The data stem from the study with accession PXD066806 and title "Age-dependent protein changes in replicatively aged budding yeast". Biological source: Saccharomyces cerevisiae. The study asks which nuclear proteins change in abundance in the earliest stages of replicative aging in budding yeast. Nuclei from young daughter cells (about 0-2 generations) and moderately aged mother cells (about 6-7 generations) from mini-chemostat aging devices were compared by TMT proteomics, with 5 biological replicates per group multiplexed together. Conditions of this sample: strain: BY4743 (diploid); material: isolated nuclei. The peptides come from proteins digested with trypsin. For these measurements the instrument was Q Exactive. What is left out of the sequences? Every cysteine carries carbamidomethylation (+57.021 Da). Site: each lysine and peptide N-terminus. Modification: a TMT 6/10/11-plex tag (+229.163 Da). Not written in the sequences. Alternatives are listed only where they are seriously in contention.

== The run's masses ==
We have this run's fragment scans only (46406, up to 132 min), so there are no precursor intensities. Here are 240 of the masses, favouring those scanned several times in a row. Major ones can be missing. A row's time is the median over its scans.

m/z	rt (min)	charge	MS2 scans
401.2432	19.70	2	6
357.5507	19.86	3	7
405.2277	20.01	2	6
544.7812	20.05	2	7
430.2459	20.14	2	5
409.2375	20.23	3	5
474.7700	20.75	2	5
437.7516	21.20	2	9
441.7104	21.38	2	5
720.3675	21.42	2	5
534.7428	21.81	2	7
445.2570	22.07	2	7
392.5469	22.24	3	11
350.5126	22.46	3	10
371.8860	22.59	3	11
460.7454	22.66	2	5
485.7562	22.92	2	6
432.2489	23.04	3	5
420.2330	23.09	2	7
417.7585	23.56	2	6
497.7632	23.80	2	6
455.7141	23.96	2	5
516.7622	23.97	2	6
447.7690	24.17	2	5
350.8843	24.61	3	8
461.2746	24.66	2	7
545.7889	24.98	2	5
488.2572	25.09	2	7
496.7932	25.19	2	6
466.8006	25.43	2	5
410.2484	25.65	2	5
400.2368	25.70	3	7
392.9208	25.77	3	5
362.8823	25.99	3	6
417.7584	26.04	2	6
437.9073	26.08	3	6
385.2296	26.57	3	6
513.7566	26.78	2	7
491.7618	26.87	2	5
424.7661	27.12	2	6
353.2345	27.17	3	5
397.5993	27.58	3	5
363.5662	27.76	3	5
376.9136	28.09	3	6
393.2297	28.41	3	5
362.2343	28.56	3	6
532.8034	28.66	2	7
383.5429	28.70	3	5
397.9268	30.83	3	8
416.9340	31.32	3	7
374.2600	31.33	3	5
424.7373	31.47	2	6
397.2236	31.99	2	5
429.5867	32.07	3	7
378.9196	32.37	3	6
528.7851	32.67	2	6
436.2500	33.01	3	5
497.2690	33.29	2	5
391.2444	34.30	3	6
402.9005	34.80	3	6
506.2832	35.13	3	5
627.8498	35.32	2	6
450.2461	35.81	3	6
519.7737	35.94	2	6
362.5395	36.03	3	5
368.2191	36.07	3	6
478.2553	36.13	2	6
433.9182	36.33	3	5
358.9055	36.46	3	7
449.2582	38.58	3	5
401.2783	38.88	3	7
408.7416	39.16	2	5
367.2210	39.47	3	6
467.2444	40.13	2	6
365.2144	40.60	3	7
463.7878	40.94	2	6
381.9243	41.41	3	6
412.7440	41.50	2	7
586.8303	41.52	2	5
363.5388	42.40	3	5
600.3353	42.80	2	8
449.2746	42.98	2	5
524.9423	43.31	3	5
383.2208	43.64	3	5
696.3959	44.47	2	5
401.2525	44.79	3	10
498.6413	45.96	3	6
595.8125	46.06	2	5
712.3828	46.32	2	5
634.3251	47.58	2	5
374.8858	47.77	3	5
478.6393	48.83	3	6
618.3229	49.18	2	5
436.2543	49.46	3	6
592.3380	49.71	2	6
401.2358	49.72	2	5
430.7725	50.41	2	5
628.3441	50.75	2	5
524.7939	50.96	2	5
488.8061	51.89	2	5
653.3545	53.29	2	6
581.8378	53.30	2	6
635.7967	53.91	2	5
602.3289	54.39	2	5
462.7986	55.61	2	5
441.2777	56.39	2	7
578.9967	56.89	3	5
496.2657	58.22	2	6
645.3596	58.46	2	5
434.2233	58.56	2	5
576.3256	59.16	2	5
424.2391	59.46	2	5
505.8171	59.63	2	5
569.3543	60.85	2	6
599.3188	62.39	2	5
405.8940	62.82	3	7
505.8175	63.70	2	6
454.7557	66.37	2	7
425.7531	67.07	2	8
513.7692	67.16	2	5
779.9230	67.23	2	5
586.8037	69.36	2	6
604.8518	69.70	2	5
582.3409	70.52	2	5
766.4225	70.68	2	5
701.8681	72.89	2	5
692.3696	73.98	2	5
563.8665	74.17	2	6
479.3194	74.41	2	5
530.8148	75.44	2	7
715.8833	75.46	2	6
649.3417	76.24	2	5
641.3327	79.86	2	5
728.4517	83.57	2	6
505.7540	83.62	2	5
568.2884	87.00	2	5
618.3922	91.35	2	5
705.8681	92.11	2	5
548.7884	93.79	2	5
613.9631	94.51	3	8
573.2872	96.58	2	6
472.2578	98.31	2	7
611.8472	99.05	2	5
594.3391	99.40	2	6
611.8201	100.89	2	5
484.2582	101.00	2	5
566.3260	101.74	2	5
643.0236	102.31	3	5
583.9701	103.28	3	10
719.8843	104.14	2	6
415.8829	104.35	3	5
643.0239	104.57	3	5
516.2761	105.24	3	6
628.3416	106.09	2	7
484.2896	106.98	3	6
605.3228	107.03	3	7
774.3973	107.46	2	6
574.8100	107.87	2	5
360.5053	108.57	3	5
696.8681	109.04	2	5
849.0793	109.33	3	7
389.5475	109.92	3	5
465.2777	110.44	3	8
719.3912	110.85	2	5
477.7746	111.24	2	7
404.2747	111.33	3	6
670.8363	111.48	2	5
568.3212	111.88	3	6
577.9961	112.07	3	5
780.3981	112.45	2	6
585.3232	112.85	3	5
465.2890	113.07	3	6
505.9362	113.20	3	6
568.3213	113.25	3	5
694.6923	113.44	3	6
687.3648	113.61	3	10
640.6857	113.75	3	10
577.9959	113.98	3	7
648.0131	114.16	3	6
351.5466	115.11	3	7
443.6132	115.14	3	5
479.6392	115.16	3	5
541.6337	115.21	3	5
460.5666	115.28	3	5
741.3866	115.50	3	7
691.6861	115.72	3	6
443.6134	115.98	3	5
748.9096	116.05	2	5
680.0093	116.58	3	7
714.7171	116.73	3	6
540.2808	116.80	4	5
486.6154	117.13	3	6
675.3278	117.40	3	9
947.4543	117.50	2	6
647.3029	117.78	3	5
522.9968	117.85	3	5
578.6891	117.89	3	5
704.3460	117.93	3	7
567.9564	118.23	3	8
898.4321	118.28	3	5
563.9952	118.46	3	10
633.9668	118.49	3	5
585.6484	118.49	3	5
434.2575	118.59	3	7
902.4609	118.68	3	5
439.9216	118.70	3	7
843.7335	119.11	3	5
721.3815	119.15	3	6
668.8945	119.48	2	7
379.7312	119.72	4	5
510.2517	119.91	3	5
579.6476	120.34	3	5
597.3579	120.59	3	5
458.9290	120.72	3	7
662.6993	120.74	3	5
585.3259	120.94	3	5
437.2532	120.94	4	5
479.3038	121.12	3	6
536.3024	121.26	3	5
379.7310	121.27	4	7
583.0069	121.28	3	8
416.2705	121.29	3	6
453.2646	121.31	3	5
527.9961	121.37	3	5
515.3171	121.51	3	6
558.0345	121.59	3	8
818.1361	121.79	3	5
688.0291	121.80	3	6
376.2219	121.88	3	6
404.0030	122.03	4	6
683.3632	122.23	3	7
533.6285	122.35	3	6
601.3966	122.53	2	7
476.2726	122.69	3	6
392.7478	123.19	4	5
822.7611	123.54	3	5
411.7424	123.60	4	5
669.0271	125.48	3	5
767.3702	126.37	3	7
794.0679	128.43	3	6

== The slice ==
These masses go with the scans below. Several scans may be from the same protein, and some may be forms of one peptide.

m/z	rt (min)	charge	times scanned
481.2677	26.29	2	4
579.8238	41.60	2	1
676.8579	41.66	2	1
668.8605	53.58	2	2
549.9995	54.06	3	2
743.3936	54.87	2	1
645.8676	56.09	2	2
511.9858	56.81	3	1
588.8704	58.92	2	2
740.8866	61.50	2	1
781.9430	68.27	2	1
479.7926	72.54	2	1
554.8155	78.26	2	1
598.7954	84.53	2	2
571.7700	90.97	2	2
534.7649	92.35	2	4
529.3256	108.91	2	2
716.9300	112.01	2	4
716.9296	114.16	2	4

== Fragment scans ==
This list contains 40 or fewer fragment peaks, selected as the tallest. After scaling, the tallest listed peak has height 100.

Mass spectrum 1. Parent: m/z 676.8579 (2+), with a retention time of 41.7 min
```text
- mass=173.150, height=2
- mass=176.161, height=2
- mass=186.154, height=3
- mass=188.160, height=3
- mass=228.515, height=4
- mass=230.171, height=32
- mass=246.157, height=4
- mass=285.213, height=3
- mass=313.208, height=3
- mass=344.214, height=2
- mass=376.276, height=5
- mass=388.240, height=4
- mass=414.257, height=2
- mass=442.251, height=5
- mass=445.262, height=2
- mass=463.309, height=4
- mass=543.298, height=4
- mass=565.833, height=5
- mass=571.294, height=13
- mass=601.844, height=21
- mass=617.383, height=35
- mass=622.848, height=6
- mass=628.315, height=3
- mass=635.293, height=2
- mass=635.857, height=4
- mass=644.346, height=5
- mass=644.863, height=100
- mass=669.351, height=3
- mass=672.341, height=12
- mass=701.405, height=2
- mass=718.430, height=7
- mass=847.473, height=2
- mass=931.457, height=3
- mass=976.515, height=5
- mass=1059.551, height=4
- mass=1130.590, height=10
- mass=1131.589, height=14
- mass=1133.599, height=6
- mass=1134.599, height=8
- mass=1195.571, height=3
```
Fragment annotation: y1 = 376.276 | y2 = 463.309 | y4 = 617.383 | y5 = 718.430 | y6 = 847.473 | y7 = 976.515 | b3 = 635.293 | y5-NH3 = 701.405 | b2-CH4SO = 442.251 | b3-CH4SO = 571.294 | b4-CH4SO = 672.341 | p-CH4SO 2+ = 644.863 | tag ion = 230.171
Proposed peptide: M[Oxidation]EETPGSK 0.99
From: Acetolactate synthase catalytic subunit, mitochondrial (ILV2, P07342)

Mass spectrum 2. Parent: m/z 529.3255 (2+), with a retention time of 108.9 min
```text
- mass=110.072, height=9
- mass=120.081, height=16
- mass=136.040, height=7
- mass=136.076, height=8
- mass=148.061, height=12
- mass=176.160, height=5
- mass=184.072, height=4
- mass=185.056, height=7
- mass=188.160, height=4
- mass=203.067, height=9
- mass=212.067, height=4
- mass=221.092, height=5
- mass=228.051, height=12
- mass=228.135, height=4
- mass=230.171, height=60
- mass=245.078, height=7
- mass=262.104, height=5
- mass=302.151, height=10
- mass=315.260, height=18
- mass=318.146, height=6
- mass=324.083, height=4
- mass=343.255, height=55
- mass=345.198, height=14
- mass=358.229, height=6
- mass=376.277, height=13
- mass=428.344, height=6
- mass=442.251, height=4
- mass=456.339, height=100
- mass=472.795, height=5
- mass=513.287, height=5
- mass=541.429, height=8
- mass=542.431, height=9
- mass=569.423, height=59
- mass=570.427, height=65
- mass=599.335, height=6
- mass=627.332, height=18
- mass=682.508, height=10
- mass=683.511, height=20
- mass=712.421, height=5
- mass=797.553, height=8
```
Fragment annotation: y1 = 148.061 | y2 = 262.104 | b1 = 343.255 | b2 = 456.339 | b3 = 569.423 | b4 = 682.508 | y2-NH3 = 245.078 | a1 = 315.260 | a2 = 428.344 | a3 = 541.429 | internal LN = 228.135 | tag ion = 230.171
Proposed peptide: ILILNNE 0.98
From: Acetolactate synthase catalytic subunit, mitochondrial (ILV2, P07342)

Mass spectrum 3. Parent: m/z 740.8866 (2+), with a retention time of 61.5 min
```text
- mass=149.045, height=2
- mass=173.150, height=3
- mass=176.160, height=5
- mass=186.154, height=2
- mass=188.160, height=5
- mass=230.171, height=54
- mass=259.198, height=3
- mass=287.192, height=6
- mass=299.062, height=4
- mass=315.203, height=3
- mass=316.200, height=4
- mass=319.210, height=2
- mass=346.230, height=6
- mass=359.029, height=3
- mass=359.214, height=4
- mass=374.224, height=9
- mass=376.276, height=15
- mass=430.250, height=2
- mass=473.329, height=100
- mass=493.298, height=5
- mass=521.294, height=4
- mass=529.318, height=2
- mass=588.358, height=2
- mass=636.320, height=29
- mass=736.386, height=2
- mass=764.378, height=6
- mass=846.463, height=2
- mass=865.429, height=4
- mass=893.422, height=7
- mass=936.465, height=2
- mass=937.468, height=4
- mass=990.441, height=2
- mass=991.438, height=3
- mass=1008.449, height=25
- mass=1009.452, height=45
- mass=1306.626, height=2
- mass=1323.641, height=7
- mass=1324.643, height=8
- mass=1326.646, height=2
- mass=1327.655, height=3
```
Fragment annotation: y1 = 376.276 | y2 = 473.329 | y3 = 588.358 | b1 = 287.192 | b2 = 374.224 | b3 = 521.294 | b4 = 636.320 | b5 = 764.378 | b6 = 893.422 | b7 = 1008.449 | b7-H2O = 990.441 | a1 = 259.198 | a2 = 346.230 | a3 = 493.298 | a5 = 736.386 | a6 = 865.429 | tag ion = 230.171
Proposed peptide: GSFDQEDPK 0.99
From: Acetolactate synthase catalytic subunit, mitochondrial (ILV2, P07342)

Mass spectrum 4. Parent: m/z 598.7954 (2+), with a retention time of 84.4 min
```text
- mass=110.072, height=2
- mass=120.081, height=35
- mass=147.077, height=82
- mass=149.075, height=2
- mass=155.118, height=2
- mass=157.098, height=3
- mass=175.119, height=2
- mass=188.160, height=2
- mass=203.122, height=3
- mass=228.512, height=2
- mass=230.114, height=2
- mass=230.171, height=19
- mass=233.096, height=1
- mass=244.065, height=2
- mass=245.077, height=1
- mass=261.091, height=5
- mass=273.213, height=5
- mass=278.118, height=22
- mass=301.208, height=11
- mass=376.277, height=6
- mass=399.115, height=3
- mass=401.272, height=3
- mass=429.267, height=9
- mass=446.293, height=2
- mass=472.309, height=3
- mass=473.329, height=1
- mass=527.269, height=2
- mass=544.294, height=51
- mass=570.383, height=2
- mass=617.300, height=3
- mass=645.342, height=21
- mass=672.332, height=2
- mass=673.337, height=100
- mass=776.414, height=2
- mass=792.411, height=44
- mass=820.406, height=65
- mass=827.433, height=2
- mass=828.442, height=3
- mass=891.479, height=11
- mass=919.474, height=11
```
Fragment annotation: y1 = 147.077 | y2 = 278.118 | b1 = 301.208 | b2 = 429.267 | b3 = 544.294 | b4 = 673.337 | b5 = 820.406 | b6 = 919.474 | y2-NH3 = 261.091 | b3-NH3 = 527.269 | a1 = 273.213 | a2 = 401.272 | a4 = 645.342 | a5 = 792.411 | a6 = 891.479 | internal DE = 245.077 | imm(F) = 120.081 | tag ion = 230.171
Proposed peptide: AQDEFVMQ 0.99
From: Acetolactate synthase catalytic subunit, mitochondrial (ILV2, P07342)

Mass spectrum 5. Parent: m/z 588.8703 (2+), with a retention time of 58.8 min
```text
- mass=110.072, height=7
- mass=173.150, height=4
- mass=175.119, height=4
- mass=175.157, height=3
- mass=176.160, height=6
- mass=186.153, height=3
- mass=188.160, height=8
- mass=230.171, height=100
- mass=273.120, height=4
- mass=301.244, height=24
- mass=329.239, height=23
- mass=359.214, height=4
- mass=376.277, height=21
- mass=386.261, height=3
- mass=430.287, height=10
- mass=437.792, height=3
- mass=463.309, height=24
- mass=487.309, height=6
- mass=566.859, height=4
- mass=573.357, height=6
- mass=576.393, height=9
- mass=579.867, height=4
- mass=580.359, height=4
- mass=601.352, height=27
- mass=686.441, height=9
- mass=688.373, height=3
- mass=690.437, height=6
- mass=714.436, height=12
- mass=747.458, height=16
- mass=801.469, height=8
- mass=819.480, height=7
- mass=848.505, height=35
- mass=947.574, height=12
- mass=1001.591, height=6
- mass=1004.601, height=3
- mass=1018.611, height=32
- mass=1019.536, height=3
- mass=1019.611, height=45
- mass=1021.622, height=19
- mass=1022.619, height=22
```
Fragment annotation: y1 = 376.277 | y2 = 463.309 | y3 = 576.393 | y4 = 690.437 | y5 = 747.458 | y6 = 848.505 | b1 = 329.239 | b2 = 430.287 | b3 = 487.309 | b4 = 601.352 | b5 = 714.436 | b6 = 801.469 | a1 = 301.244 | a4 = 573.357 | a5 = 686.441 | p-H2O 2+ = 579.867 | p-NH3 2+ = 580.359 | internal TGN = 273.120 | tag ion = 230.171
Proposed peptide: VTGNISK 0.99
From: Acetolactate synthase catalytic subunit, mitochondrial (ILV2, P07342)

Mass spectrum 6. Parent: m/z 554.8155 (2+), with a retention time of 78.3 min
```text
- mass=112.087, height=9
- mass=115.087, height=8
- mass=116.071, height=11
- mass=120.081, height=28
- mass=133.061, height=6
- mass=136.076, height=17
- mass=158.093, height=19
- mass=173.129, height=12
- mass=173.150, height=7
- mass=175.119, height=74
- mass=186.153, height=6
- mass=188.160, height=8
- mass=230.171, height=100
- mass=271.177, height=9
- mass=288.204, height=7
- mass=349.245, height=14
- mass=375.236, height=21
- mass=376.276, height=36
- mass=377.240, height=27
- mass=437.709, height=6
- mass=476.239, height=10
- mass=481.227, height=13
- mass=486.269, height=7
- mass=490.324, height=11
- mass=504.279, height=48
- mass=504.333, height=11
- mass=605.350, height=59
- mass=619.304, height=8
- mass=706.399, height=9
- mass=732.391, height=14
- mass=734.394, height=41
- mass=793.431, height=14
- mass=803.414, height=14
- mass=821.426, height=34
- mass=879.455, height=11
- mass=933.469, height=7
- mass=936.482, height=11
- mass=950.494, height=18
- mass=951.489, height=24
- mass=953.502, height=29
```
Fragment annotation: y1 = 175.119 | y2 = 288.204 | y3 = 375.236 | y4 = 504.279 | y5 = 619.304 | y6 = 732.391 | b1 = 377.240 | b2 = 490.324 | b3 = 605.350 | b4 = 734.394 | b5 = 821.426 | y1-NH3 = 158.093 | y2-NH3 = 271.177 | y4-H2O = 486.269 | b5-H2O = 803.414 | a1 = 349.245 | a4 = 706.399 | a5 = 793.431 | imm(R-NH3) = 112.087 | imm(F) = 120.081 | tag ion = 230.171
Proposed peptide: FIDESIR 0.99
From: Putative mitochondrial cysteine synthase (MCY1, P53206)

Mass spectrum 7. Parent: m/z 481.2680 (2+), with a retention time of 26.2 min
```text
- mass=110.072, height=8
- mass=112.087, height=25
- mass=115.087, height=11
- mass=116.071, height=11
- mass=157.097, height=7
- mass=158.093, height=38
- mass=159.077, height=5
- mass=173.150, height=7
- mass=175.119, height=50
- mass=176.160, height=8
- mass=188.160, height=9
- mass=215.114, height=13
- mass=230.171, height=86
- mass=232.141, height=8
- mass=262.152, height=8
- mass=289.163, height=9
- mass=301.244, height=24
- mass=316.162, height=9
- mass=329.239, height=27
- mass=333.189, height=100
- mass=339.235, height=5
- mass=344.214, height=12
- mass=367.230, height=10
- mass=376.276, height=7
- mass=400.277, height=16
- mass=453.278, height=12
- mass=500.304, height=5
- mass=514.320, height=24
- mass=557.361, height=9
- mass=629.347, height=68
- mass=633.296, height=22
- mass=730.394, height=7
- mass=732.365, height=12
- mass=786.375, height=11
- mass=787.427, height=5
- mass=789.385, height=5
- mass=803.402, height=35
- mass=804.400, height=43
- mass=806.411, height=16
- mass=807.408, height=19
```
Fragment annotation: y1 = 175.119 | y2 = 232.141 | y3 = 333.189 | y6 = 633.296 | b1 = 329.239 | b2 = 400.277 | b3 = 514.320 | b4 = 629.347 | b5 = 730.394 | y1-NH3 = 158.093 | y2-NH3 = 215.114 | y3-NH3 = 316.162 | a1 = 301.244 | internal TG = 159.077 | imm(R-NH3) = 112.087 | tag ion = 230.171
Proposed peptide: VANDTGR 0.99
From: Acetolactate synthase catalytic subunit, mitochondrial (ILV2, P07342)

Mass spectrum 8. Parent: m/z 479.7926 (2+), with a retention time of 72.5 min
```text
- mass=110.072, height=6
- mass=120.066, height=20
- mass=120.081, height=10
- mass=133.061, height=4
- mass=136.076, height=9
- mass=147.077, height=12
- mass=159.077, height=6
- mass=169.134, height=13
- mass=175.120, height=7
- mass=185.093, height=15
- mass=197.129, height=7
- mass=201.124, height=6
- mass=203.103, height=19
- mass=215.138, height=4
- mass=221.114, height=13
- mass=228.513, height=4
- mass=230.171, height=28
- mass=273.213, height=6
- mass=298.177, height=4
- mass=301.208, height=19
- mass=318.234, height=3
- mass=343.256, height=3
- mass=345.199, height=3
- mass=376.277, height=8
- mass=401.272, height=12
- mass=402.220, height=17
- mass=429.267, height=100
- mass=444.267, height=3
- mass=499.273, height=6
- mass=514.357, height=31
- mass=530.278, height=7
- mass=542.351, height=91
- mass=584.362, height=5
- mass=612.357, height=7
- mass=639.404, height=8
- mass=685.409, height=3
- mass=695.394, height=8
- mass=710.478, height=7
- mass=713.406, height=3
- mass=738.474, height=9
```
Fragment annotation: y1 = 120.066 | y2 = 221.114 | b1 = 301.208 | b2 = 429.267 | b3 = 542.351 | b4 = 639.404 | b5 = 738.474 | y2-H2O = 203.103 | a1 = 273.213 | a2 = 401.272 | a3 = 514.357 | a5 = 710.478 | internal PV-CO = 169.134 | internal PV = 197.129 | internal VT = 201.124 | internal PVT = 298.177 | tag ion = 230.171
Proposed peptide: AQIPVTT 0.99
From: Acetolactate synthase catalytic subunit, mitochondrial (ILV2, P07342)

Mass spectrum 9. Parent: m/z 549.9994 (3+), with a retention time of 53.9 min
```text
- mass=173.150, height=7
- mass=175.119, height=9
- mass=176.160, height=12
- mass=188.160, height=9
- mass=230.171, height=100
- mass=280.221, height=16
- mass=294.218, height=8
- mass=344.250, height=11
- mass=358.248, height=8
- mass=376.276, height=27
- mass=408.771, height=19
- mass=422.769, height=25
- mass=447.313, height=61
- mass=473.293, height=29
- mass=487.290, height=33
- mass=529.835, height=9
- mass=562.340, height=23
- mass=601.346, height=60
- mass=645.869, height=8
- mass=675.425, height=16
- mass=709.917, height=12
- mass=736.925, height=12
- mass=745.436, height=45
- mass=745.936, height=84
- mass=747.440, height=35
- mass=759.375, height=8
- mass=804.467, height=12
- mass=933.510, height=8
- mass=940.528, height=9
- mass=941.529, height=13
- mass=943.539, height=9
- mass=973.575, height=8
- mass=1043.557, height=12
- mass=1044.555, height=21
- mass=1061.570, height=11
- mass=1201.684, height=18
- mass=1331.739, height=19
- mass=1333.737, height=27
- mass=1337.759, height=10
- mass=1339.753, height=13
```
Fragment annotation: y1 = 376.276 | y2 = 447.313 | y3 = 562.340 | y4 = 675.425 | y5 = 804.467 | y6 = 933.510 | y7 = 1061.570 | b1 2+ = 294.218 | b2 2+ = 358.248 | b3 2+ = 422.769 | b4 = 973.575 | b4 2+ = 487.290 | b6 = 1201.684 | b6 2+ = 601.346 | y7-H2O = 1043.557 | tag ion = 230.171
Proposed peptide: KQEELDAK 0.99
From: Acetolactate synthase catalytic subunit, mitochondrial (ILV2, P07342)

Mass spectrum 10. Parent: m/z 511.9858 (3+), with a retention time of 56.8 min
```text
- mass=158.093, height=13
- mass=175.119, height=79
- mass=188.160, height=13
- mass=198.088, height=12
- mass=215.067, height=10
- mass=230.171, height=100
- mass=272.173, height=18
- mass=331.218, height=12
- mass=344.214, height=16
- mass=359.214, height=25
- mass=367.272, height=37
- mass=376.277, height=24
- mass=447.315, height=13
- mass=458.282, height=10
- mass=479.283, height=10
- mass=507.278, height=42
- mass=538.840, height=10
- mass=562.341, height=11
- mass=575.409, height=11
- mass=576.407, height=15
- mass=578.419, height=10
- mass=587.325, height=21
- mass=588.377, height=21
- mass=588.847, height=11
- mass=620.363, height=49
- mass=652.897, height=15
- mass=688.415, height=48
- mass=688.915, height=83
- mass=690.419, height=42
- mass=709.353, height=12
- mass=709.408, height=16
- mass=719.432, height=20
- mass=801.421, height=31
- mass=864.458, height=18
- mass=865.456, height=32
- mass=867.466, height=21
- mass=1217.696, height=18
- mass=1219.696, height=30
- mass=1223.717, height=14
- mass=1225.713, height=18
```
Fragment annotation: y1 = 376.277 | y2 2+ = 367.272 | y5 2+ = 538.840 | y6 2+ = 588.377 | b1 = 359.214 | b2 = 458.282 | b3 = 587.325 | b5 = 801.421 | a1 = 331.218 | tag ion = 230.171
Proposed peptide: EVEVDKK 0.98
From: Acetolactate synthase catalytic subunit, mitochondrial (ILV2, P07342)

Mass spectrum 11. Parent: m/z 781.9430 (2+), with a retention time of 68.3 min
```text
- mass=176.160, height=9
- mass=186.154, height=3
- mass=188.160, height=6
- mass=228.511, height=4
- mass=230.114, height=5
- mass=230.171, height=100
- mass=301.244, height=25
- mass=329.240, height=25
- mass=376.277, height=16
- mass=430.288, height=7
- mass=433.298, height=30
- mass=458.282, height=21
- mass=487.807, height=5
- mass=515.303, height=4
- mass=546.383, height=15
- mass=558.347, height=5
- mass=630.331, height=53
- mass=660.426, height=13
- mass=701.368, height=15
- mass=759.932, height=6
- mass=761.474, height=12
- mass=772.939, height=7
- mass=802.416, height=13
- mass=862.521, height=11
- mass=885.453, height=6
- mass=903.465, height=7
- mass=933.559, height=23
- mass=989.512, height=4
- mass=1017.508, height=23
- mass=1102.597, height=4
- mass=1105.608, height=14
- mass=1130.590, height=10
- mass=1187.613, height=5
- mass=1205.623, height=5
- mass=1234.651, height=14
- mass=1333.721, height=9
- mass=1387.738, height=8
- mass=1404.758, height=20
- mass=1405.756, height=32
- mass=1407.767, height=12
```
Fragment annotation: y1 = 376.277 | y2 = 433.298 | y3 = 546.383 | y4 = 660.426 | y5 = 761.474 | y6 = 862.521 | y7 = 933.559 | y9 = 1105.608 | y10 = 1234.651 | b1 = 329.240 | b2 = 458.282 | b3 = 515.303 | b4 = 630.331 | b5 = 701.368 | b6 = 802.416 | b7 = 903.465 | b8 = 1017.508 | b9 = 1130.590 | b10 = 1187.613 | b7-H2O = 885.453 | a1 = 301.244 | a2 = 430.288 | a8 = 989.512 | a9 = 1102.597 | p-H2O 2+ = 772.939 | tag ion = 230.171
Proposed peptide: VEGDATTNLGK 0.99
From: Acetolactate synthase catalytic subunit, mitochondrial (ILV2, P07342)

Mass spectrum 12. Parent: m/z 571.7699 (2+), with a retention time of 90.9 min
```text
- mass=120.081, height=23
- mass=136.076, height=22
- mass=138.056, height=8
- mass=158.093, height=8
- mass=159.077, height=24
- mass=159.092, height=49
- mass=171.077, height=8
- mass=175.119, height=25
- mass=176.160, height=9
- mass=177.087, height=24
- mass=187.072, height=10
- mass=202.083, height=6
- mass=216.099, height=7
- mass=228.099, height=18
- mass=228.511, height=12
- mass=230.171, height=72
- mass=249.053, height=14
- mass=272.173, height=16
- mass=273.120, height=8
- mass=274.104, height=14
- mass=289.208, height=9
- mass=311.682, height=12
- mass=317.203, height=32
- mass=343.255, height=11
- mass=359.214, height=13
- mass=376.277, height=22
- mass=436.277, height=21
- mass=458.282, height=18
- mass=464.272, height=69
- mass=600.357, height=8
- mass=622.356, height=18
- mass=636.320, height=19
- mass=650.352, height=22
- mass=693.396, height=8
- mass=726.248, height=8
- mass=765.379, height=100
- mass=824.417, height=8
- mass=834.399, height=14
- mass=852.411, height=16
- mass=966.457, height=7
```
Fragment annotation: y2 = 177.087 | b1 = 317.203 | b2 = 464.272 | b3 = 650.352 | b4 = 765.379 | b5 = 852.411 | b6 = 966.457 | y2-H2O = 159.077 | y3-H2O = 273.120 | y3-NH3 = 274.104 | b5-H2O = 834.399 | a1 = 289.208 | a2 = 436.277 | a3 = 622.356 | a5 = 824.417 | internal SN = 202.083 | internal NT = 216.099 | imm(F) = 120.081 | imm(W) = 159.092 | tag ion = 230.171
Proposed peptide: SFWDSNTG 0.99
From: Protein RFS1 (RFS1, P38234)

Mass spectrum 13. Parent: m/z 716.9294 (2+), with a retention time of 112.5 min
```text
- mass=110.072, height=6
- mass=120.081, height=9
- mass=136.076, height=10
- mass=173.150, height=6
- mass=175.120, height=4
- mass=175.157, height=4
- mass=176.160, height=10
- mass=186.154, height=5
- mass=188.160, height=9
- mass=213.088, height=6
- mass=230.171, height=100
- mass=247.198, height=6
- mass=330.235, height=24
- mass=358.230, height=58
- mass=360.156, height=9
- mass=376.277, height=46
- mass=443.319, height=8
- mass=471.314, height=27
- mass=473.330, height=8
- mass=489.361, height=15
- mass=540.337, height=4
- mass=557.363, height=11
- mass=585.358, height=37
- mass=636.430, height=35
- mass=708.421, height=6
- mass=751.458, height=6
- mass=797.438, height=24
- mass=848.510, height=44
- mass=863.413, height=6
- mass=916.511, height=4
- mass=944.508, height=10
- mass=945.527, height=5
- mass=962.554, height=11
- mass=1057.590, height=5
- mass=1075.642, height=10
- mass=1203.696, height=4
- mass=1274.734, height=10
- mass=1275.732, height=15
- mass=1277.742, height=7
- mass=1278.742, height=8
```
Fragment annotation: y1 = 376.277 | y2 = 489.361 | y3 = 636.430 | y4 = 751.458 | y5 = 848.510 | y6 = 962.554 | y7 = 1075.642 | b1 = 358.230 | b2 = 471.314 | b3 = 585.358 | b5 = 797.438 | b6 = 944.508 | b7 = 1057.590 | y6-NH3 = 945.527 | a1 = 330.235 | a2 = 443.319 | a3 = 557.363 | a6 = 916.511 | p-NH3 2+ = 708.421 | internal PD = 213.088 | internal PDF = 360.156 | imm(F) = 120.081 | tag ion = 230.171
Proposed peptide: QLNPDFIK 0.99
From: Acetolactate synthase catalytic subunit, mitochondrial (ILV2, P07342)

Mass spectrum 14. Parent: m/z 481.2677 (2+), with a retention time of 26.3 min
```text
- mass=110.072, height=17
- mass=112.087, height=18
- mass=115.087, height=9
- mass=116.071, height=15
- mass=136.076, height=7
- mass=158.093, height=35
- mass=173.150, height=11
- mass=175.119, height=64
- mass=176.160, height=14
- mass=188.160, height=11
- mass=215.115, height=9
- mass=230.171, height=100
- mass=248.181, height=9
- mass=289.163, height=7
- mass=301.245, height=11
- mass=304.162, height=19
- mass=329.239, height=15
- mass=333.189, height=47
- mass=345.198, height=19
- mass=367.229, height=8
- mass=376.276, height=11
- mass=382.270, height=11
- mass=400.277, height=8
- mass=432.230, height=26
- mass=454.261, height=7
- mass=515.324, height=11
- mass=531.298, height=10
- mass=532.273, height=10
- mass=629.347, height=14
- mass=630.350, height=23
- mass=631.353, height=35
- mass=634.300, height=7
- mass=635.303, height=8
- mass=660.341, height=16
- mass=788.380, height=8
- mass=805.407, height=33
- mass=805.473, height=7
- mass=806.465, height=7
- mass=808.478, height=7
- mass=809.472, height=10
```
The same precursor as scan 7 and at about the same time. The peaks in common include that scan's b1, b2, b4, y1 and y3.
Fragment annotation: y1 = 175.119 | y3 = 333.189 | b1 = 329.239 | b2 = 400.277 | b4 = 629.347 | y1-NH3 = 158.093 | y2-NH3 = 215.115 | b2-H2O = 382.270 | a1 = 301.245 | imm(R-NH3) = 112.087 | tag ion = 230.171
Proposed peptide: VANDTGR 0.85
From: Acetolactate synthase catalytic subunit, mitochondrial (ILV2, P07342)

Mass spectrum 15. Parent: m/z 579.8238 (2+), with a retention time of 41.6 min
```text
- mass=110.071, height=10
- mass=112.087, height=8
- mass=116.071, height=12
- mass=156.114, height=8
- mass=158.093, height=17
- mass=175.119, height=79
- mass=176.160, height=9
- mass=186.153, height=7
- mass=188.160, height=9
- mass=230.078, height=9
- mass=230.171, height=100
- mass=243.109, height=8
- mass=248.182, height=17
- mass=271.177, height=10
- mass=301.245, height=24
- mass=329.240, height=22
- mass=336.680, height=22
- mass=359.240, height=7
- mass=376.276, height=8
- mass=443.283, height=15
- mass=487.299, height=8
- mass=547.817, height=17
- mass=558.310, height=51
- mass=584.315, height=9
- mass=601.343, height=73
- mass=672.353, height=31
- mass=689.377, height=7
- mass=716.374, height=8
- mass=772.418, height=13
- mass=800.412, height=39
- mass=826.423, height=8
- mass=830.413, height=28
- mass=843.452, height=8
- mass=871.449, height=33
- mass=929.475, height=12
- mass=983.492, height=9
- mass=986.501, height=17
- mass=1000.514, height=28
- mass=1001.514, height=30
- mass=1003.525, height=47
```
Fragment annotation: y1 = 175.119 | y3 = 359.240 | y4 = 487.299 | y5 = 601.343 | y6 = 716.374 | y7 = 830.413 | b1 = 329.240 | b2 = 443.283 | b3 = 558.310 | b4 = 672.353 | b5 = 800.412 | b6 = 871.449 | y1-NH3 = 158.093 | y2-NH3 = 271.177 | y5-NH3 = 584.315 | a1 = 301.245 | a5 = 772.418 | a6 = 843.452 | internal ND = 230.078 | internal NQ = 243.109 | imm(R-NH3) = 112.087 | tag ion = 230.171
Proposed peptide: VNDNQAIR 0.99
From: Putative mitochondrial cysteine synthase (MCY1, P53206)

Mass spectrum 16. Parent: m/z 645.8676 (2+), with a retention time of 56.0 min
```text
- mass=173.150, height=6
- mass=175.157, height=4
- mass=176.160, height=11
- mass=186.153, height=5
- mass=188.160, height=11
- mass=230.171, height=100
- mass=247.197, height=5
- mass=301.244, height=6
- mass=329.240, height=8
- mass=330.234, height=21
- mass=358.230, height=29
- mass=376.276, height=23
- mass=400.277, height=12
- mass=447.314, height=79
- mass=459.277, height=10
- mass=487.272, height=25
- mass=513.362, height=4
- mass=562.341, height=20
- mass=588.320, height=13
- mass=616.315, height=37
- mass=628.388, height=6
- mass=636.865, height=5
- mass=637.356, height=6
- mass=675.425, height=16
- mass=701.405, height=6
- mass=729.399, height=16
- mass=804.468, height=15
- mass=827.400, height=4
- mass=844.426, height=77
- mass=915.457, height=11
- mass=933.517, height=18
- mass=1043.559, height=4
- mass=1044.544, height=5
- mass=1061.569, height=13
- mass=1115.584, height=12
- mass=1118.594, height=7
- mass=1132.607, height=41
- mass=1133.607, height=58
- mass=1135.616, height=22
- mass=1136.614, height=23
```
Against scan 9, this peptide measures about 357.26 Da lighter. The peaks in common include that scan's y1, y2, y3, y4, y5 and y6. Moved by the same mass: that scan's b4 to 616.315 (b3 here), b6 to 844.426 (b5 here).
Fragment annotation: y1 = 376.276 | y2 = 447.314 | y3 = 562.341 | y4 = 675.425 | y5 = 804.468 | y6 = 933.517 | b1 = 358.230 | b2 = 487.272 | b3 = 616.315 | b4 = 729.399 | b5 = 844.426 | b6 = 915.457 | b5-NH3 = 827.400 | a1 = 330.234 | a2 = 459.277 | a3 = 588.320 | a4 = 701.405 | p-H2O 2+ = 636.865 | p-NH3 2+ = 637.356 | tag ion = 230.171
Proposed peptide: QEELDAK 0.99
From: Acetolactate synthase catalytic subunit, mitochondrial (ILV2, P07342)

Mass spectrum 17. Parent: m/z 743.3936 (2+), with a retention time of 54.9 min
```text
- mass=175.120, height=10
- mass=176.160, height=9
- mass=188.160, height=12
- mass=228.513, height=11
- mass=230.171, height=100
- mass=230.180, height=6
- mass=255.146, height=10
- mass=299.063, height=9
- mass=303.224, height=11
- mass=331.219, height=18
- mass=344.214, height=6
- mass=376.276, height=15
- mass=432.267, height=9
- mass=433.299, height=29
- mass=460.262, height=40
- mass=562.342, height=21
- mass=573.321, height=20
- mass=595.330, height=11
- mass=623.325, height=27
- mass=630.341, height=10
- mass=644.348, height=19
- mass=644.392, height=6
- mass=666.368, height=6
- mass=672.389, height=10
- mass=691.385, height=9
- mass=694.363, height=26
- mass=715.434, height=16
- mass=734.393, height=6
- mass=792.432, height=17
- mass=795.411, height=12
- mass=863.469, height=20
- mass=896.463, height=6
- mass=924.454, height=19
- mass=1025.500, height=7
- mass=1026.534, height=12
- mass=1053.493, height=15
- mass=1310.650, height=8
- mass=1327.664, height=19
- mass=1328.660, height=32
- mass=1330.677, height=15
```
Fragment annotation: y1 = 376.276 | y2 = 433.299 | y3 = 562.342 | y4 = 691.385 | y5 = 792.432 | y6 = 863.469 | y7 = 1026.534 | b1 = 331.219 | b2 = 460.262 | b3 = 623.325 | b4 = 694.363 | b5 = 795.411 | b6 = 924.454 | b7 = 1053.493 | a1 = 303.224 | a2 = 432.267 | a3 = 595.330 | a4 = 666.368 | a6 = 896.463 | a7 = 1025.500 | p-H2O 2+ = 734.393 | tag ion = 230.171
Proposed peptide: TEYATEEGK 0.99
From: Protein RFS1 (RFS1, P38234)

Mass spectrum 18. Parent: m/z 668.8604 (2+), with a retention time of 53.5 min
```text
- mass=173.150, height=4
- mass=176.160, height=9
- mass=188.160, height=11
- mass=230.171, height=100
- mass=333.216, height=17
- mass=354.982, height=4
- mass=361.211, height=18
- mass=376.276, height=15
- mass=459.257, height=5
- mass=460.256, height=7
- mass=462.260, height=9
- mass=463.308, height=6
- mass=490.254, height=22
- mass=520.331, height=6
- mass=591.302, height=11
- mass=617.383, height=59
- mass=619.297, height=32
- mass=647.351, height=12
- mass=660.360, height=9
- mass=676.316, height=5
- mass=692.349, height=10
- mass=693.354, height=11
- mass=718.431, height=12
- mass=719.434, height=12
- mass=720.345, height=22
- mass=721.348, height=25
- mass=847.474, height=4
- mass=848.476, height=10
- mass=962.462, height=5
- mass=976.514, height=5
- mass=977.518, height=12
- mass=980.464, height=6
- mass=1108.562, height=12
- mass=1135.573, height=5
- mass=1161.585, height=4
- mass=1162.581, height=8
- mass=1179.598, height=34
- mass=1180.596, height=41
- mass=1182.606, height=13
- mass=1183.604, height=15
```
Against scan 1, this peptide measures about 15.99 Da lighter. Shared peaks include scan 1's y1, y2, y4, y5, y6 and y7. Moved by the same mass: scan 1's b3 to 619.297.
Fragment annotation: y1 = 376.276 | y2 = 463.308 | y3 = 520.331 | y4 = 617.383 | y5 = 718.431 | y6 = 847.474 | y7 = 976.514 | b1 = 361.211 | b2 = 490.254 | b3 = 619.297 | b4 = 720.345 | a1 = 333.216 | a2 = 462.260 | a3 = 591.302 | a4 = 692.349 | tag ion = 230.171
Proposed peptide: MEETPGSK 0.99
From: Acetolactate synthase catalytic subunit, mitochondrial (ILV2, P07342)

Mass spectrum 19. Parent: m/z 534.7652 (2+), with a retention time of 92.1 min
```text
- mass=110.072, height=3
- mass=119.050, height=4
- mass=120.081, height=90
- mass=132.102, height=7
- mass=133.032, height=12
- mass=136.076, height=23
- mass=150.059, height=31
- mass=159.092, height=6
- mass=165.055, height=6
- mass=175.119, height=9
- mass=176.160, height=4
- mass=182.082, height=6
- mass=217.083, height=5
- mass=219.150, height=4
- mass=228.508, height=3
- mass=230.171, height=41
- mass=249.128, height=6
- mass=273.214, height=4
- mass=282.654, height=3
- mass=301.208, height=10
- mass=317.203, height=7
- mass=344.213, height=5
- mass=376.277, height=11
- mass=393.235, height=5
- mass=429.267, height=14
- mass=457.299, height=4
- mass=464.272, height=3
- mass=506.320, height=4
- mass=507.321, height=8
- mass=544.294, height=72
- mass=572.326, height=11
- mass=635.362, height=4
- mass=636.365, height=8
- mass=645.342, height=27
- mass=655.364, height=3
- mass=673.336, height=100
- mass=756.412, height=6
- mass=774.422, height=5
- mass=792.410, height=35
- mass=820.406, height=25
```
Against scan 4, this peptide measures about 128.06 Da lighter. Shared peaks include scan 4's b1, b2, b3, b4 and b5. Shifted by that mass: scan 4's y2 to 150.059 (y1 here).
Fragment annotation: y1 = 150.059 | y2 = 249.128 | b1 = 301.208 | b2 = 429.267 | b3 = 544.294 | b4 = 673.336 | b5 = 820.406 | a1 = 273.214 | a4 = 645.342 | a5 = 792.410 | imm(F) = 120.081 | tag ion = 230.171
Proposed peptide: AQDEFVM 0.99
From: Acetolactate synthase catalytic subunit, mitochondrial (ILV2, P07342)

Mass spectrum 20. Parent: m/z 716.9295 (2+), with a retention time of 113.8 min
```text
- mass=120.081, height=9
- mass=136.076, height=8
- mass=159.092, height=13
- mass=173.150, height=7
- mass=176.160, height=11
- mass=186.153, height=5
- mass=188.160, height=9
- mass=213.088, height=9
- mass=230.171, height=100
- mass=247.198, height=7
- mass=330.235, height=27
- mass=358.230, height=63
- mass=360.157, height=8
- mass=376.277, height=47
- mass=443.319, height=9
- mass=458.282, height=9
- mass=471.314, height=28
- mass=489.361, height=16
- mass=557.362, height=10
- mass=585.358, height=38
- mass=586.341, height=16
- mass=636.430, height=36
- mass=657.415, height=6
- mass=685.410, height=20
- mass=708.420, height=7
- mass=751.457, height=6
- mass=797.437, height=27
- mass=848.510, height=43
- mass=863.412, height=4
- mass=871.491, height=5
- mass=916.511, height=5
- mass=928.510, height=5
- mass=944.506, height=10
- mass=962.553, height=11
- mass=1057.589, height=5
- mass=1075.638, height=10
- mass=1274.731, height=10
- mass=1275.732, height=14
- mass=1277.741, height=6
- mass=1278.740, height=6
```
The same precursor as scan 13. The peaks in common include scan 13's b7, y1, y2, y3, y4, y5, y6 and y7.
Fragment annotation: y1 = 376.277 | y2 = 489.361 | y3 = 636.430 | y4 = 751.457 | y5 = 848.510 | y6 = 962.553 | y7 = 1075.638 | b1 = 358.230 | b2 = 471.314 | b3 = 585.358 | b5 = 797.437 | b6 = 944.506 | b7 = 1057.589 | a1 = 330.235 | a2 = 443.319 | a3 = 557.362 | a6 = 916.511 | p-NH3 2+ = 708.420 | internal PD = 213.088 | internal PDF = 360.157 | imm(F) = 120.081 | tag ion = 230.171
Proposed peptide: QLNPDFIK 0.99
From: Acetolactate synthase catalytic subunit, mitochondrial (ILV2, P07342)

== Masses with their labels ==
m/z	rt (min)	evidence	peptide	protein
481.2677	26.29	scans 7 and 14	VANDTGR	ILV2
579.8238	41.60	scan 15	VNDNQAIR	MCY1
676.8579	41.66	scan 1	M[Oxidation]EETPGSK	ILV2
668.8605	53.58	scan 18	MEETPGSK	ILV2
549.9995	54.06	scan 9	KQEELDAK	ILV2
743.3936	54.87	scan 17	TEYATEEGK	RFS1
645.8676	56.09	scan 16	QEELDAK	ILV2
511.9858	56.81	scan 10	EVEVDKK	ILV2
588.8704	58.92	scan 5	VTGNISK	ILV2
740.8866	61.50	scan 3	GSFDQEDPK	ILV2
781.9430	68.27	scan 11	VEGDATTNLGK	ILV2
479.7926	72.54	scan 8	AQIPVTT	ILV2
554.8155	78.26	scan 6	FIDESIR	MCY1
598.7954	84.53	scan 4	AQDEFVMQ	ILV2
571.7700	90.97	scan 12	SFWDSNTG	RFS1
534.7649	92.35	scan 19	AQDEFVM	ILV2
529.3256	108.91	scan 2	ILILNNE	ILV2
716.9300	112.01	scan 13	QLNPDFIK	ILV2
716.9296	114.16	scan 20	QLNPDFIK	ILV2

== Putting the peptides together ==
- Scans 1, 2, 3, 4, 5, 7, 8, 9, 10, 11, 13, 14, 16, 18, 19 and 20: 13 peptides of Acetolactate synthase catalytic subunit, mitochondrial (ILV2, P07342). These scans cover residues 280-287, 327-333, 339-347, 381-387, 423-433, 463-470, 483-489, 572-578, 600-607, 621-628 and 642-648 of its 687 residues.
- Scans 6 and 15: 2 peptides of Putative mitochondrial cysteine synthase (MCY1, P53206). These scans cover residues 308-322 of its 393 residues.
- Scans 12 and 17: 2 peptides of Protein RFS1 (RFS1, P38234). These scans cover residues 45-53 and 98-105 of its 210 residues.